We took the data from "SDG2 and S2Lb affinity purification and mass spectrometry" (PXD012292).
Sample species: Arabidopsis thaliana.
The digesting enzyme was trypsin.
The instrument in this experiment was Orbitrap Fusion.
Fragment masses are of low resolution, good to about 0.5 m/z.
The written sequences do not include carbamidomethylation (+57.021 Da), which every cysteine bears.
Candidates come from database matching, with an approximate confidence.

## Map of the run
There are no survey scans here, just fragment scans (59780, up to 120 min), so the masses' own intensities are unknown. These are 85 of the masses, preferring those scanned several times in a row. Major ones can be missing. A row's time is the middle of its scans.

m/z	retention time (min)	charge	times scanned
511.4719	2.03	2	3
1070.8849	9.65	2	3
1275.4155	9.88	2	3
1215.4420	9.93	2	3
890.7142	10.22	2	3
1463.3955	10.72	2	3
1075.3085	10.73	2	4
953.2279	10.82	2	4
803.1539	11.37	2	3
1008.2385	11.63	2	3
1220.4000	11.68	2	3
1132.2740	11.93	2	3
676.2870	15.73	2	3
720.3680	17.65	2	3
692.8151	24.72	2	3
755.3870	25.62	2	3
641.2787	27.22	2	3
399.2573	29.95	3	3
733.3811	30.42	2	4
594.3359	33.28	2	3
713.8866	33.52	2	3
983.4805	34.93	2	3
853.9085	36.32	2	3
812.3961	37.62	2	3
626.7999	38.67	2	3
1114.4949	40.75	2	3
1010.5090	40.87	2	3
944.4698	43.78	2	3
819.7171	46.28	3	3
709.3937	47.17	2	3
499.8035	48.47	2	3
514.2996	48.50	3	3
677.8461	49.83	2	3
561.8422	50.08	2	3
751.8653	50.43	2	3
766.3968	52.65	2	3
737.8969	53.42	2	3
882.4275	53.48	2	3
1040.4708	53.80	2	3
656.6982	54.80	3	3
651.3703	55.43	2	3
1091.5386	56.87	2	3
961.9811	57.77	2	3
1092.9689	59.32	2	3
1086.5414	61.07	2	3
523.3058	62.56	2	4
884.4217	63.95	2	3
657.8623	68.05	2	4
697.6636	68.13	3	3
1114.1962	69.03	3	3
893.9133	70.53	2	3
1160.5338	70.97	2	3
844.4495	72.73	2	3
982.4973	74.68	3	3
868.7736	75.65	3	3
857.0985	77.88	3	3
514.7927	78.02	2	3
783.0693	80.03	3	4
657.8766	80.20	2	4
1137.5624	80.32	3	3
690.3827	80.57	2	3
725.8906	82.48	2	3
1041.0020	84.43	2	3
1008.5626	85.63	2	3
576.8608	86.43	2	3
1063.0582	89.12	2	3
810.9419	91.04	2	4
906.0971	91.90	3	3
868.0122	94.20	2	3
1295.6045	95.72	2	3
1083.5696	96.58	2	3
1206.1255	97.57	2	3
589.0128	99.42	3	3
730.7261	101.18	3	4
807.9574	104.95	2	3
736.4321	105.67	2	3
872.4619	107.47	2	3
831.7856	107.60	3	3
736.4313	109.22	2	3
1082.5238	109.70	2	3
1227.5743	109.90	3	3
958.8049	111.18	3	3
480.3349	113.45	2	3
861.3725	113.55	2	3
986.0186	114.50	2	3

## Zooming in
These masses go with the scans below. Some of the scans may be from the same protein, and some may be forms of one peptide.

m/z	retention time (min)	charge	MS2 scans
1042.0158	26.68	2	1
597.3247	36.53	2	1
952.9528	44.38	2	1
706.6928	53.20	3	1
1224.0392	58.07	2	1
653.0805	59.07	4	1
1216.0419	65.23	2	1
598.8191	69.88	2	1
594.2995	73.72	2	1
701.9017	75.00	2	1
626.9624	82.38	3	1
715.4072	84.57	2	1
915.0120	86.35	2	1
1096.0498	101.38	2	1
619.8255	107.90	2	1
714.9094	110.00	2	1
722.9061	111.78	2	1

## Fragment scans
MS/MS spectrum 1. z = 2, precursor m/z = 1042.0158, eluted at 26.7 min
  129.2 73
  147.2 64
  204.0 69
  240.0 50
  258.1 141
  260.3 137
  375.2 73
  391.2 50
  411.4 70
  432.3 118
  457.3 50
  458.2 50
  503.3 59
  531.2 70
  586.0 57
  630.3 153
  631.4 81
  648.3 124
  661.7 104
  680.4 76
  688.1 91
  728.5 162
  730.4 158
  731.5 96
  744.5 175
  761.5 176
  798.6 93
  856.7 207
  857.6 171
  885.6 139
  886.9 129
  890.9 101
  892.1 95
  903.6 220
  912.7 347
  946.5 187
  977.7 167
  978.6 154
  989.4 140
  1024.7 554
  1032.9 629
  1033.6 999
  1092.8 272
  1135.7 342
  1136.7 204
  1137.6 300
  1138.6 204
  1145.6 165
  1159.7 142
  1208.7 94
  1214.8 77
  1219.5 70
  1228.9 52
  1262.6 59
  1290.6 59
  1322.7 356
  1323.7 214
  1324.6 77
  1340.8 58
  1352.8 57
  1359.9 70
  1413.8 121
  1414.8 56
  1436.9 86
Candidate sequences: {"EQINYINAHATSTHAGDIK": "confident"}
Explained peaks:
  129.2 y1-H2O
  147.2 y1
  258.1 b2
  260.3 y2
  375.2 y3
  432.3 y4
  457.3 a4
  503.3 y5
  630.3 b5-H2O
  648.3 b5
  744.5 b6-NH3
  761.5 b6
  912.7 b17++
  946.5 b8
  977.7 y18++
  1032.9 prec-H2O++
  1137.6 y11
  1138.6 y11 isotope
  1208.7 y12
  1322.7 y13
  1323.7 y13 isotope

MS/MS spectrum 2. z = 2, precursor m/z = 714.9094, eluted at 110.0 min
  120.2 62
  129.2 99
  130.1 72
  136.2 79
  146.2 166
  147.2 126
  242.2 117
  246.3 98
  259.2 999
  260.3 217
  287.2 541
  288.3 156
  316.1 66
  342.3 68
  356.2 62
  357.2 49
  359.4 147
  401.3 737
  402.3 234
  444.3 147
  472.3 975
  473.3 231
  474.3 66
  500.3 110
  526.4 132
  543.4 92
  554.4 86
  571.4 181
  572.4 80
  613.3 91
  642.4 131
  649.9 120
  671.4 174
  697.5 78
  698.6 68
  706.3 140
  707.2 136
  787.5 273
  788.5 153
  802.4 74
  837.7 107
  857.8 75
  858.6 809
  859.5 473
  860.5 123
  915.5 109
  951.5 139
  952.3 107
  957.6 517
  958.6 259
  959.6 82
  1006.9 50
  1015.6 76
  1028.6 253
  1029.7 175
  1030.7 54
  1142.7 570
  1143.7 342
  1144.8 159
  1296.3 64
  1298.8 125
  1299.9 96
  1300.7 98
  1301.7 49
Candidate sequences: {"(+26.02)-LFNAVAAEDLIVK": "leaning"}
Explained peaks:
  120.2 imm(F)
  129.2 y1-H2O
  147.2 y1
  246.3 y2
  259.2 a2
  287.2 b2
  342.3 y3-NH3
  359.4 y3
  401.3 b3
  402.3 b3 isotope
  444.3 a4
  472.3 b4 or y4
  543.4 a5
  554.4 b5-NH3
  571.4 b5
  572.4 b5 isotope
  642.4 b6
  706.3 prec-H2O++
  787.5 y7
  788.5 y7 isotope
  858.6 y8
  859.5 y8 isotope
  957.6 y9
  958.6 y9 isotope
  1028.6 y10
  1029.7 y10 isotope
  1142.7 y11
  1143.7 y11 isotope

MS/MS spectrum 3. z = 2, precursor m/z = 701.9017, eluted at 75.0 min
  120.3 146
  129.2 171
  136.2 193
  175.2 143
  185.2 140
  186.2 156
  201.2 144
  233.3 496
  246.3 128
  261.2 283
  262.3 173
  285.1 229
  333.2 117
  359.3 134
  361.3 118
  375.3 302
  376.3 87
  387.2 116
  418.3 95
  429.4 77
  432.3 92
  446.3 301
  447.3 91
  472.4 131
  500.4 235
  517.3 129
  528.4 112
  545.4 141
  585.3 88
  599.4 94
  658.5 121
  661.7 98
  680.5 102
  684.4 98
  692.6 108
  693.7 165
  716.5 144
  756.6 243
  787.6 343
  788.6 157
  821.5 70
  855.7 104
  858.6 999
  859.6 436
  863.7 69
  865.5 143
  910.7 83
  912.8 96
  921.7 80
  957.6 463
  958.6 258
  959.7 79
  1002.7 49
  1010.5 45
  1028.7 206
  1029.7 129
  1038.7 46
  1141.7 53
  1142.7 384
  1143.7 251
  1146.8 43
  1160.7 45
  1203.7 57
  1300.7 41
Candidate sequences: {"LFNAVAAEDLIVK": "confident"}
Explained peaks:
  120.3 imm(F)
  129.2 y1-H2O
  233.3 a2
  246.3 y2
  261.2 b2
  359.3 y3
  375.3 b3
  376.3 b3 isotope
  418.3 a4
  429.4 b4-NH3
  446.3 b4
  447.3 b4 isotope
  472.4 y4
  517.3 a5
  528.4 b5-NH3
  545.4 b5
  599.4 b6-NH3
  716.5 y6
  787.6 y7
  788.6 y7 isotope
  858.6 y8
  859.6 y8 isotope
  957.6 y9
  958.6 y9 isotope
  1028.7 y10
  1029.7 y10 isotope
  1142.7 y11
  1143.7 y11 isotope

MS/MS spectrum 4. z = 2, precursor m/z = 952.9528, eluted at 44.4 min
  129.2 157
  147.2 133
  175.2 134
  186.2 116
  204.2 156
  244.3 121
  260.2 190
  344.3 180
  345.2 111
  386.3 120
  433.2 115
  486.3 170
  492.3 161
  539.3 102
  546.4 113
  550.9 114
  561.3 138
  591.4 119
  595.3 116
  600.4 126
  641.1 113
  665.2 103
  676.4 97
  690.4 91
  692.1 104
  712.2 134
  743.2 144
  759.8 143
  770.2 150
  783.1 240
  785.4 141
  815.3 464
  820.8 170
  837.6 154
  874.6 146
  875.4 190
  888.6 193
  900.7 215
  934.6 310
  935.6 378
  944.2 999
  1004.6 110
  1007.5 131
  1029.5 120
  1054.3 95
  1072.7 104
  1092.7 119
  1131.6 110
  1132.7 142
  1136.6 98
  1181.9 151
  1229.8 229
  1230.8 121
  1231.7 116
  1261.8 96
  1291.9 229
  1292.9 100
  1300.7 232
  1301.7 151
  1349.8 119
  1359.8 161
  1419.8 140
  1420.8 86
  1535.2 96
Candidate sequences: {"EYQALAHCFGQNPELK": "confident"}
Explained peaks:
  129.2 y1-H2O
  147.2 y1
  260.2 y2
  486.3 y4
  492.3 b4
  600.4 y5
  676.4 b6
  785.4 y7
  888.6 y15++
  944.2 prec-H2O++
  1092.7 y9
  1300.7 y11
  1301.7 y11 isotope
  1419.8 b12
  1420.8 b12 isotope

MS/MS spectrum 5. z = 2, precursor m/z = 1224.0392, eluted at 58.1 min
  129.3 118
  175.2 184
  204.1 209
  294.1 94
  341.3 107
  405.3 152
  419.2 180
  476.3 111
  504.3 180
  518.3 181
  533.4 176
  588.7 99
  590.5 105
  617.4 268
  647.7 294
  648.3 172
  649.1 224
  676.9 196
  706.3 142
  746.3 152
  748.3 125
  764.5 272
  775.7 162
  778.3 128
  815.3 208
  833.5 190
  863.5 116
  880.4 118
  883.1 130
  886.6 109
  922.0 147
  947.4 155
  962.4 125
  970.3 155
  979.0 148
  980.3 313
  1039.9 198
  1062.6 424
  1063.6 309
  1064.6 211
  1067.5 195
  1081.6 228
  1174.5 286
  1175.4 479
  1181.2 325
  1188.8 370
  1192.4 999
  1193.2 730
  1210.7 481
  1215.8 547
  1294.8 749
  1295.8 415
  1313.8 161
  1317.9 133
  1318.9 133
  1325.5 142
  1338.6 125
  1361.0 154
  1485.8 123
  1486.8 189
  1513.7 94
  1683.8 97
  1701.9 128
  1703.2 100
Candidate sequences: {"VPSGYLESEFQETTDSGSNPM(+15.99)R": "confident"}
Explained peaks:
  175.2 y1
  341.3 b4
  419.2 y3
  476.3 a5
  504.3 b5
  533.4 y4
  617.4 b6
  746.3 b7 or y7-H2O
  764.5 y7
  815.3 b8-H2O
  833.5 b8
  962.4 b9 or y9-H2O
  980.3 y9
  1081.6 y10
  1174.5 y21++
  1210.7 y11
  1338.6 y12
  1485.8 y13
  1683.8 b15
  1701.9 y15

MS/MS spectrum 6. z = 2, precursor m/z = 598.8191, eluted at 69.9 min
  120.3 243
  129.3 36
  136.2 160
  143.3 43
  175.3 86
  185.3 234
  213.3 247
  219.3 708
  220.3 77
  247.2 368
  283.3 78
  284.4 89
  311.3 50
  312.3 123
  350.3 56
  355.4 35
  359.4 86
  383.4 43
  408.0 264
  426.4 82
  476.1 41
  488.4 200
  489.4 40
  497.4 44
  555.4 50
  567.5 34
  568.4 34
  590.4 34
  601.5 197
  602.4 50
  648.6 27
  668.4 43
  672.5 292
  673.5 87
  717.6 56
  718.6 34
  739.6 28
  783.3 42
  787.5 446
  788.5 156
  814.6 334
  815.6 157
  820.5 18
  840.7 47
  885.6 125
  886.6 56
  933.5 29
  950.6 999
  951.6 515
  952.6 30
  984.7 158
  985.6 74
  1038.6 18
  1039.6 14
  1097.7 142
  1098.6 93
Candidate sequences: {"VFYDAIEALR": "confident"}
Explained peaks:
  120.3 imm(F)
  136.2 imm(Y)
  175.3 y1
  219.3 a2
  247.2 b2
  359.4 y3
  476.1 y8++
  488.4 y4
  489.4 y4 isotope
  497.4 a4
  568.4 a5
  601.5 y5
  602.4 y5 isotope
  672.5 y6
  673.5 y6 isotope
  787.5 y7
  788.5 y7 isotope
  820.5 b7-H2O
  933.5 y8-NH3
  950.6 y8
  951.6 y8 isotope
  1097.7 y9
  1098.6 y9 isotope

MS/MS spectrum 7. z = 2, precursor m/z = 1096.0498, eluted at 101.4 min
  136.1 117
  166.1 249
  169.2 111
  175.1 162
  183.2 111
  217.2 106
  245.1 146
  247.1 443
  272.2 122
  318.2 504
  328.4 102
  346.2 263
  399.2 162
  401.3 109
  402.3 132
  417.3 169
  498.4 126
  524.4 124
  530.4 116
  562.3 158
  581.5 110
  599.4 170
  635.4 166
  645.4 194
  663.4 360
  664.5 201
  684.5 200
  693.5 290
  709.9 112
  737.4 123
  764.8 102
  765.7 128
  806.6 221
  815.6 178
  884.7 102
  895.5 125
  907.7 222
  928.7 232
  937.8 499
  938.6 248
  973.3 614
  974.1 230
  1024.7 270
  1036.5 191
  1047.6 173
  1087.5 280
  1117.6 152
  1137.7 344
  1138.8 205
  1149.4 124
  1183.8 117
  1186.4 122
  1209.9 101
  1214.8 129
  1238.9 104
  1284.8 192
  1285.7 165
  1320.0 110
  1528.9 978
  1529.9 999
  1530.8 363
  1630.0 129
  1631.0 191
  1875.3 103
Candidate sequences: {"VM(+15.99)APFTPFFTETLYQNLR": "confident"}
Explained peaks:
  136.1 imm(Y)
  175.1 y1
  247.1 b2
  318.2 b3
  402.3 y3
  530.4 y4
  562.3 b5
  635.4 a6
  645.4 b6-H2O
  663.4 b6
  664.5 b6 isotope
  693.5 y5
  806.6 y6
  815.6 y13++
  907.7 y7 or b8
  928.7 y15-H2O++
  937.8 y15++
  973.3 y16++
  1036.5 y8 or b9-H2O
  1087.5 prec-H2O++
  1137.7 y9
  1138.8 y9 isotope
  1284.8 y10 or b11
  1528.9 y12
  1529.9 y12 isotope
  1630.0 y13

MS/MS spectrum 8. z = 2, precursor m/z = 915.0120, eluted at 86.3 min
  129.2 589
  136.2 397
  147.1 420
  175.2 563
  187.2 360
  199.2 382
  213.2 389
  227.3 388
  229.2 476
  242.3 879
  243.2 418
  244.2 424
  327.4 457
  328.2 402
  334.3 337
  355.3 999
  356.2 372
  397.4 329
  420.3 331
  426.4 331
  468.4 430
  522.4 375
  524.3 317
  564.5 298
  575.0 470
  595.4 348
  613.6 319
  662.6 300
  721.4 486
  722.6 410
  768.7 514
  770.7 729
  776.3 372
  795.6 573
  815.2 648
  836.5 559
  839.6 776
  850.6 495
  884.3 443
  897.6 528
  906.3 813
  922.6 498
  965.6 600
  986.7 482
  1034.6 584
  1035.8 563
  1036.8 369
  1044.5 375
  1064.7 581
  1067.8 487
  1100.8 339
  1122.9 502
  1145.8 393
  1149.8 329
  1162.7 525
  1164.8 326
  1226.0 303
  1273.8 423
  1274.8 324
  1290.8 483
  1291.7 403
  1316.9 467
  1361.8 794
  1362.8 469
Candidate sequences: {"AAVLIAQQLAEAQFLDK": "confident"}
Explained peaks:
  129.2 y1-H2O
  147.1 y1
  242.3 b3
  355.3 b4
  468.4 b5
  522.4 y4
  721.4 y6
  795.6 b8
  850.6 y7
  906.3 prec-H2O++
  1034.6 y9
  1162.7 y10
  1290.8 y11
  1291.7 y11 isotope
  1361.8 y12
  1362.8 y12 isotope

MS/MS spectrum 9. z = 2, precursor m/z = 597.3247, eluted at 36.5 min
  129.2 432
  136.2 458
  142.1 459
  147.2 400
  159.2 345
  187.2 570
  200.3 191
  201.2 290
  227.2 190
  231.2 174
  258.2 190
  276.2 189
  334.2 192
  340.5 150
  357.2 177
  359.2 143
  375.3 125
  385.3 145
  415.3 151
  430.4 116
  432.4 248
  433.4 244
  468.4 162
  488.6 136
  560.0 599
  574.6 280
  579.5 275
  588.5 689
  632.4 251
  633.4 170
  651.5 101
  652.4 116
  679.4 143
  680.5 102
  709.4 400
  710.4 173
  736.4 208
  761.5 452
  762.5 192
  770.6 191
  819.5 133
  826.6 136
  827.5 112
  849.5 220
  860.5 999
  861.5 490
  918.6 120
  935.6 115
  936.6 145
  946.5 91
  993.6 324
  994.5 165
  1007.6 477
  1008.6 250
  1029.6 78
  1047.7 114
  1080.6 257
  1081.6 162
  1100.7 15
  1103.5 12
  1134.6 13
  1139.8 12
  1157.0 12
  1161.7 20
Candidate sequences: {"AETLLSFGVEK": "confident"}
Explained peaks:
  129.2 y1-H2O
  147.2 y1
  201.2 b2
  276.2 y2
  375.3 y3
  415.3 b4
  432.4 y4
  579.5 y5
  588.5 prec-H2O++
  819.5 b8
  918.6 b9
  993.6 y9
  994.5 y9 isotope
  1029.6 b10-H2O
  1047.7 b10

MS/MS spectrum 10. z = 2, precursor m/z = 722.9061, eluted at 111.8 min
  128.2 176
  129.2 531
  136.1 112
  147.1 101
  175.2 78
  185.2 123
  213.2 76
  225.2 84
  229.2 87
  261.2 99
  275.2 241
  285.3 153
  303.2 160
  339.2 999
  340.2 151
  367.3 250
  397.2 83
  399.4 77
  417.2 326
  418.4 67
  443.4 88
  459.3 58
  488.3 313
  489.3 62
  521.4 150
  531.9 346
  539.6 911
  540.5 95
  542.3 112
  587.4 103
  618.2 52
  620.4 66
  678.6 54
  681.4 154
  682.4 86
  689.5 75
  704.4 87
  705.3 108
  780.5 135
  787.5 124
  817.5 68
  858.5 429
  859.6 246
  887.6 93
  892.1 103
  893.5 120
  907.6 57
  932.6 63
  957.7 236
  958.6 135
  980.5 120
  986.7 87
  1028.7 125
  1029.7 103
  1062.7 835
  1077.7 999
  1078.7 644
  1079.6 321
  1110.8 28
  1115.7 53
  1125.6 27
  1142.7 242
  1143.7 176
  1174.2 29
Relative to scan 3, the neutral mass is about 42.01 Da heavier. Shared peaks include that scan's y7, y8, y9, y10 and y11. Shifted by that mass: that scan's b2 to 303.2, b3 to 417.2, b4 to 488.3.
Candidate sequences: {"(+42.01)-LFNAVAAEDLIVK": "leaning"}
Explained peaks:
  128.2 a1
  129.2 y1-H2O
  147.1 y1
  229.2 y2-NH3
  275.2 a2
  285.3 b2-H2O
  303.2 b2
  399.4 b3-H2O
  417.2 b3
  418.4 b3 isotope
  488.3 b4
  489.3 b4 isotope
  587.4 y5 or b5
  787.5 y7
  858.5 y8
  859.6 y8 isotope
  957.7 y9
  958.6 y9 isotope
  1028.7 y10
  1029.7 y10 isotope
  1125.6 y11-NH3
  1142.7 y11
  1143.7 y11 isotope

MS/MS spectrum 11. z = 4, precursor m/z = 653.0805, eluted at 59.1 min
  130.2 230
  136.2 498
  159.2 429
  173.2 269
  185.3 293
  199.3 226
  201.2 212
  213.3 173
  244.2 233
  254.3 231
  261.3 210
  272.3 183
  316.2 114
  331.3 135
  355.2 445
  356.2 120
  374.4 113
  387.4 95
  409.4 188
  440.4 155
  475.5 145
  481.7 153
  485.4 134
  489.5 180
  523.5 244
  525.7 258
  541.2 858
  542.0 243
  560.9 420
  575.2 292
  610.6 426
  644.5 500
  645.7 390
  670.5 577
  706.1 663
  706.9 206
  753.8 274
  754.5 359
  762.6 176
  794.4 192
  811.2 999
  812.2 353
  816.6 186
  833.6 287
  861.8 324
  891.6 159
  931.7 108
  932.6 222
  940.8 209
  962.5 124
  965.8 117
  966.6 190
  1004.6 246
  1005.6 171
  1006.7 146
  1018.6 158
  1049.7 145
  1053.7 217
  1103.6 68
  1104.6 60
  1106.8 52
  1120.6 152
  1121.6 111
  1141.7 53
Candidate sequences: {"VLSEHLPDLVDTAVASEGGTEDAKR": "confident"}
Explained peaks:
  185.3 a2
  213.3 b2
  272.3 a3
  374.4 y3
  481.7 y9++
  489.5 y4
  560.9 y11++
  610.6 y12++
  644.5 y19+++
  753.8 y15++
  833.6 y8
  891.6 b8
  962.5 y9
  1004.6 b9
  1005.6 b9 isotope
  1049.7 y10
  1103.6 b10
  1104.6 b10 isotope
  1120.6 y11
  1121.6 y11 isotope

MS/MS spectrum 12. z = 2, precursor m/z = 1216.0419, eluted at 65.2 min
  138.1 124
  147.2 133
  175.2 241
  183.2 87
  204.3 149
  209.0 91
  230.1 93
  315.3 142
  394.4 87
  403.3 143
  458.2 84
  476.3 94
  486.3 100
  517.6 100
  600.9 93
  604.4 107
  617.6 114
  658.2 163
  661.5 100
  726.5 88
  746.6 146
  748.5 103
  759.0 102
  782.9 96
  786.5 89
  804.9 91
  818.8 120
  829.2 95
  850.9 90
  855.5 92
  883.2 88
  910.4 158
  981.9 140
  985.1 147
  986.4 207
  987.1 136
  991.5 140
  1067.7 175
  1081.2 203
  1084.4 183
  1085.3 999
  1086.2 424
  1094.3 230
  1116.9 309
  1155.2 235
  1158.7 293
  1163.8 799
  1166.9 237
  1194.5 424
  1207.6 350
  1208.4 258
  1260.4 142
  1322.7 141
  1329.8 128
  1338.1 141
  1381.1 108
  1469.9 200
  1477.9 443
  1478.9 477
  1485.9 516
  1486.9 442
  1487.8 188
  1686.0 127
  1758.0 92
Relative to scan 5, this peptide measures about 15.99 Da lighter. Shared peaks include scan 5's b6 and y1. Moved by the same mass: that scan's y3 to 403.3, y7 to 748.5, y11 to 1194.5, y12 to 1322.7, y13 to 1469.9.
Candidate sequences: {"VPSGYLESEFQETTDSGSNPMR": "confident"}
Explained peaks:
  175.2 y1
  403.3 y3
  476.3 a5
  486.3 b5-H2O
  604.4 y5
  617.6 b6
  661.5 y6
  746.6 b7
  748.5 y7
  1166.9 y21++
  1194.5 y11
  1322.7 y12
  1469.9 y13
  1686.0 y15

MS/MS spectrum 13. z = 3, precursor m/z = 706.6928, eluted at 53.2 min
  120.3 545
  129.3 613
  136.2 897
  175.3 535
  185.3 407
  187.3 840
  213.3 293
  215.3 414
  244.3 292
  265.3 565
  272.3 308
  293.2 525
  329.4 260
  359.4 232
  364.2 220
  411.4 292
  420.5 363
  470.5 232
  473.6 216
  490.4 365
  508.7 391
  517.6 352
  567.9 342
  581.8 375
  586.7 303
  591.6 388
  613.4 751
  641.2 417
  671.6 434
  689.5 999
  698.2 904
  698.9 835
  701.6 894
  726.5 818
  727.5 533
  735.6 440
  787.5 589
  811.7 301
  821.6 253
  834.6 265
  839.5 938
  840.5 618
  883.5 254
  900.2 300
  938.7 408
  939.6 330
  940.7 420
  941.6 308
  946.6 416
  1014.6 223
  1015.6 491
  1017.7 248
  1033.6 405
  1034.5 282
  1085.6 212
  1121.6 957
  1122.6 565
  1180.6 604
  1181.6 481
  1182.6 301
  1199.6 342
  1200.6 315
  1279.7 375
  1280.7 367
Candidate sequences: {"RPVEYGEDSFVILSDHVR": "confident"}
Explained peaks:
  120.3 imm(F)
  129.3 a1
  136.2 imm(Y)
  175.3 y1
  364.2 y6++
  411.4 y3
  517.6 b9++
  586.7 y10++
  613.4 y5
  726.5 y6
  821.6 y7-H2O
  839.5 y7
  840.5 y7 isotope
  883.5 y15++
  938.7 y8
  946.6 b8
  1033.6 b9
  1034.5 b9 isotope
  1085.6 y9
  1180.6 b10
  1181.6 b10 isotope
  1279.7 b11
  1280.7 b11 isotope

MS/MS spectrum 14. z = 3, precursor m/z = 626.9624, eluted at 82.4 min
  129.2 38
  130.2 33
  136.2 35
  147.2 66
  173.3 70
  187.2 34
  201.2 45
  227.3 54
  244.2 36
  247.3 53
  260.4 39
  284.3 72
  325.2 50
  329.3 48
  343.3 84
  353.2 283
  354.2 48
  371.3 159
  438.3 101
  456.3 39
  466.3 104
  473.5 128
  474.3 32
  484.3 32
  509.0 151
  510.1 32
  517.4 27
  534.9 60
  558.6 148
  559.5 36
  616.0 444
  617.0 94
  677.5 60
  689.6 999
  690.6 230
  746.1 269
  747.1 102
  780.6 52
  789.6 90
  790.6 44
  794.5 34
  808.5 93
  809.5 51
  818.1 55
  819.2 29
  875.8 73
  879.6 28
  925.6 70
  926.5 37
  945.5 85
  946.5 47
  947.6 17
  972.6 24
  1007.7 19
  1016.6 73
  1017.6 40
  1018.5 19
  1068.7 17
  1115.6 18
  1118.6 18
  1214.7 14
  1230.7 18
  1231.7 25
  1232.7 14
Candidate sequences: {"EDEM(+15.99)HCLVSGANFLLK": "fairly confident"}
Explained peaks:
  129.2 y1-H2O
  147.2 y1
  187.2 y3++
  260.4 y2
  353.2 y6++
  466.3 b7++ or y9-NH3++
  875.8 y15++

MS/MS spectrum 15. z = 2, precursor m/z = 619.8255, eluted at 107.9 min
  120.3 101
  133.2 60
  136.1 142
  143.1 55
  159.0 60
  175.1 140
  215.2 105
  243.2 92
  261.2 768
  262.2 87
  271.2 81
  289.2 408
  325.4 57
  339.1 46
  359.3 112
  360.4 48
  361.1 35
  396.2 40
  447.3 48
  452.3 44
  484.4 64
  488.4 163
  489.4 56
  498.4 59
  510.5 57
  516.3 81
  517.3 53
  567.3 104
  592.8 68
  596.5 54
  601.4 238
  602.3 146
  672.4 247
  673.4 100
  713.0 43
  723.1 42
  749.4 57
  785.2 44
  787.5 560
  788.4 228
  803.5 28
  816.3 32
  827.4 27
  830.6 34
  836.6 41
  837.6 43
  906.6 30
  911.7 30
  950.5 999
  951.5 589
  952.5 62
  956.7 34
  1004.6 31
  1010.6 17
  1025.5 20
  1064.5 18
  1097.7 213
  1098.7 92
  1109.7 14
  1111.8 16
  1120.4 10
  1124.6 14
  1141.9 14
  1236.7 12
Against scan 6, the neutral mass is about 42.01 Da heavier. Shared peaks include that scan's y1, y3, y4, y5, y6, y7, y8 and y9. Shifted by that mass: scan 6's b2 to 289.2.
Candidate sequences: {"(+42.01)-VFYDAIEALR": "leaning"}
Explained peaks:
  120.3 imm(F)
  136.1 imm(Y)
  175.1 y1
  261.2 a2
  271.2 b2-H2O or y2-NH3
  289.2 b2
  359.3 y3
  452.3 b3
  488.4 y4
  489.4 y4 isotope
  567.3 b4
  601.4 y5
  672.4 y6
  673.4 y6 isotope
  787.5 y7
  788.4 y7 isotope
  950.5 y8
  1064.5 b9
  1097.7 y9
  1098.7 y9 isotope

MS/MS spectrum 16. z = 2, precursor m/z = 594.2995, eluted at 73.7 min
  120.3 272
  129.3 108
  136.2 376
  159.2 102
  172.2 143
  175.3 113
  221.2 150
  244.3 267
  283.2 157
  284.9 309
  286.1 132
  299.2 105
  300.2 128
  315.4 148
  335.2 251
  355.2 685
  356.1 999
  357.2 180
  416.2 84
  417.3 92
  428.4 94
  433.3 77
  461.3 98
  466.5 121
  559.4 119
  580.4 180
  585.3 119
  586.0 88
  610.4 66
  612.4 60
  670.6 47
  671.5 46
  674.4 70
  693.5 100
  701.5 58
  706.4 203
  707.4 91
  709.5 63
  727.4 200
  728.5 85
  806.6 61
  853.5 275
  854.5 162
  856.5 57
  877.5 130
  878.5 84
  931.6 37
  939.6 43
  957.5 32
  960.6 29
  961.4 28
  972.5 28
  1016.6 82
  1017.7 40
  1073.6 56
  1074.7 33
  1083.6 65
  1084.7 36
Candidate sequences: {"NGYFFMLAPK": "confident"}
Explained peaks:
  120.3 imm(F)
  129.3 y1-H2O
  136.2 imm(Y)
  172.2 b2
  244.3 y2
  315.4 y3
  335.2 b3
  428.4 y4
  559.4 y5
  585.3 prec-H2O++
  612.4 b5-NH3
  706.4 y6
  707.4 y6 isotope
  853.5 y7
  854.5 y7 isotope
  856.5 b7-NH3
  1016.6 y8
  1017.7 y8 isotope
  1073.6 y9
  1074.7 y9 isotope

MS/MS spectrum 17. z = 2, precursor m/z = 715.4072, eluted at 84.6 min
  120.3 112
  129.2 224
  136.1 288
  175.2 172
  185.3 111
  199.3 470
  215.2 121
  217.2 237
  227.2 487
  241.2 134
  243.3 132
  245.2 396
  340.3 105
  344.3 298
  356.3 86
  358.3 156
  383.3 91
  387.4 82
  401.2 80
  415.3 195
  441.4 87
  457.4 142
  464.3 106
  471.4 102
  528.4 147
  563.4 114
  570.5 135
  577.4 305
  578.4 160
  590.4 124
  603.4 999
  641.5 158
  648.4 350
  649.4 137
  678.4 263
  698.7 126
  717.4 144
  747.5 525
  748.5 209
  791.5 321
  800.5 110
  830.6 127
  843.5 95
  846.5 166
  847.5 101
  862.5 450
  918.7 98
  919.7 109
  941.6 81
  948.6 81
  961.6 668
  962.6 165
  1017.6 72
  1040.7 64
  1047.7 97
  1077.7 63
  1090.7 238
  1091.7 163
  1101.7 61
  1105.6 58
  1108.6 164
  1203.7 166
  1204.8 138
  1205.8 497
Candidate sequences: {"LLLEDVVAPSFAR": "confident"}
Explained peaks:
  120.3 imm(F)
  175.2 y1
  199.3 a2
  227.2 b2
  340.3 b3
  441.4 a4
  577.4 y5
  648.4 y6
  649.4 y6 isotope
  747.5 y7
  748.5 y7 isotope
  846.5 y8
  847.5 y8 isotope
  961.6 y9
  962.6 y9 isotope
  1090.7 y10
  1091.7 y10 isotope
  1203.7 y11
  1204.8 y11 isotope

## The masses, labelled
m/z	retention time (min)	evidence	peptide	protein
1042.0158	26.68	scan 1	EQINYINAHATSTHAGDIK	KAS2
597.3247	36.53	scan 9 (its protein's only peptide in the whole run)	AETLLSFGVEK	At1g59620 (rests on one peptide)
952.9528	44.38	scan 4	EYQALAHCFGQNPELK	KAS2
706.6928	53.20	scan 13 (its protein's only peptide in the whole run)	RPVEYGEDSFVILSDHVR	At3g28040 (rests on one peptide)
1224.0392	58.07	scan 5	VPSGYLESEFQETTDSGSNPM(+15.99)R	KIN11
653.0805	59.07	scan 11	VLSEHLPDLVDTAVASEGGTEDAKR	PANK2
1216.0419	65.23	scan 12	VPSGYLESEFQETTDSGSNPMR	KIN11
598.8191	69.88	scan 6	VFYDAIEALR	KAS2
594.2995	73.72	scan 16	NGYFFMLAPK	Pollen Ole e 1 allergen and extensin family protein (A0A178W0Z3)
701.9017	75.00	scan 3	LFNAVAAEDLIVK	THI1
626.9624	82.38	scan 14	EDEM(+15.99)HCLVSGANFLLK	PANK2
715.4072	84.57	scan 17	LLLEDVVAPSFAR	hypothetical protein (A0A7G2FGH9)
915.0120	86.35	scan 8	AAVLIAQQLAEAQFLDK	hypothetical protein (A0A7G2FGH9)
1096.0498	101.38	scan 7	VM(+15.99)APFTPFFTETLYQNLR	At4g10320
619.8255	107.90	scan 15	(+42.01)-VFYDAIEALR (uncertain)	KAS2, if the peptide is right
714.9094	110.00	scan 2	(+26.02)-LFNAVAAEDLIVK (uncertain)	THI1, if the peptide is right
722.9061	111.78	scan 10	(+42.01)-LFNAVAAEDLIVK (uncertain)	THI1, if the peptide is right

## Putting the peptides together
- Scans 1, 4 and 6: 3 peptides of 3-oxoacyl-[acyl-carrier-protein] synthase II, chloroplastic (KAS2, Q9C9P4). These scans cover residues 243-252 and 424-458 of its 541 residues. Scan 15 may belong here too.
- Scans 8 and 17: 2 peptides of hypothetical protein (AT9943_LOCUS19843, A0A7G2FGH9). These scans cover residues 435-447 and 1297-1313 of its 4732 residues.
- Scans 11 and 14: 2 peptides of Pantothenate kinase 2 (PANK2, Q8L5Y9). These scans cover residues 199-214 and 553-577 of its 901 residues.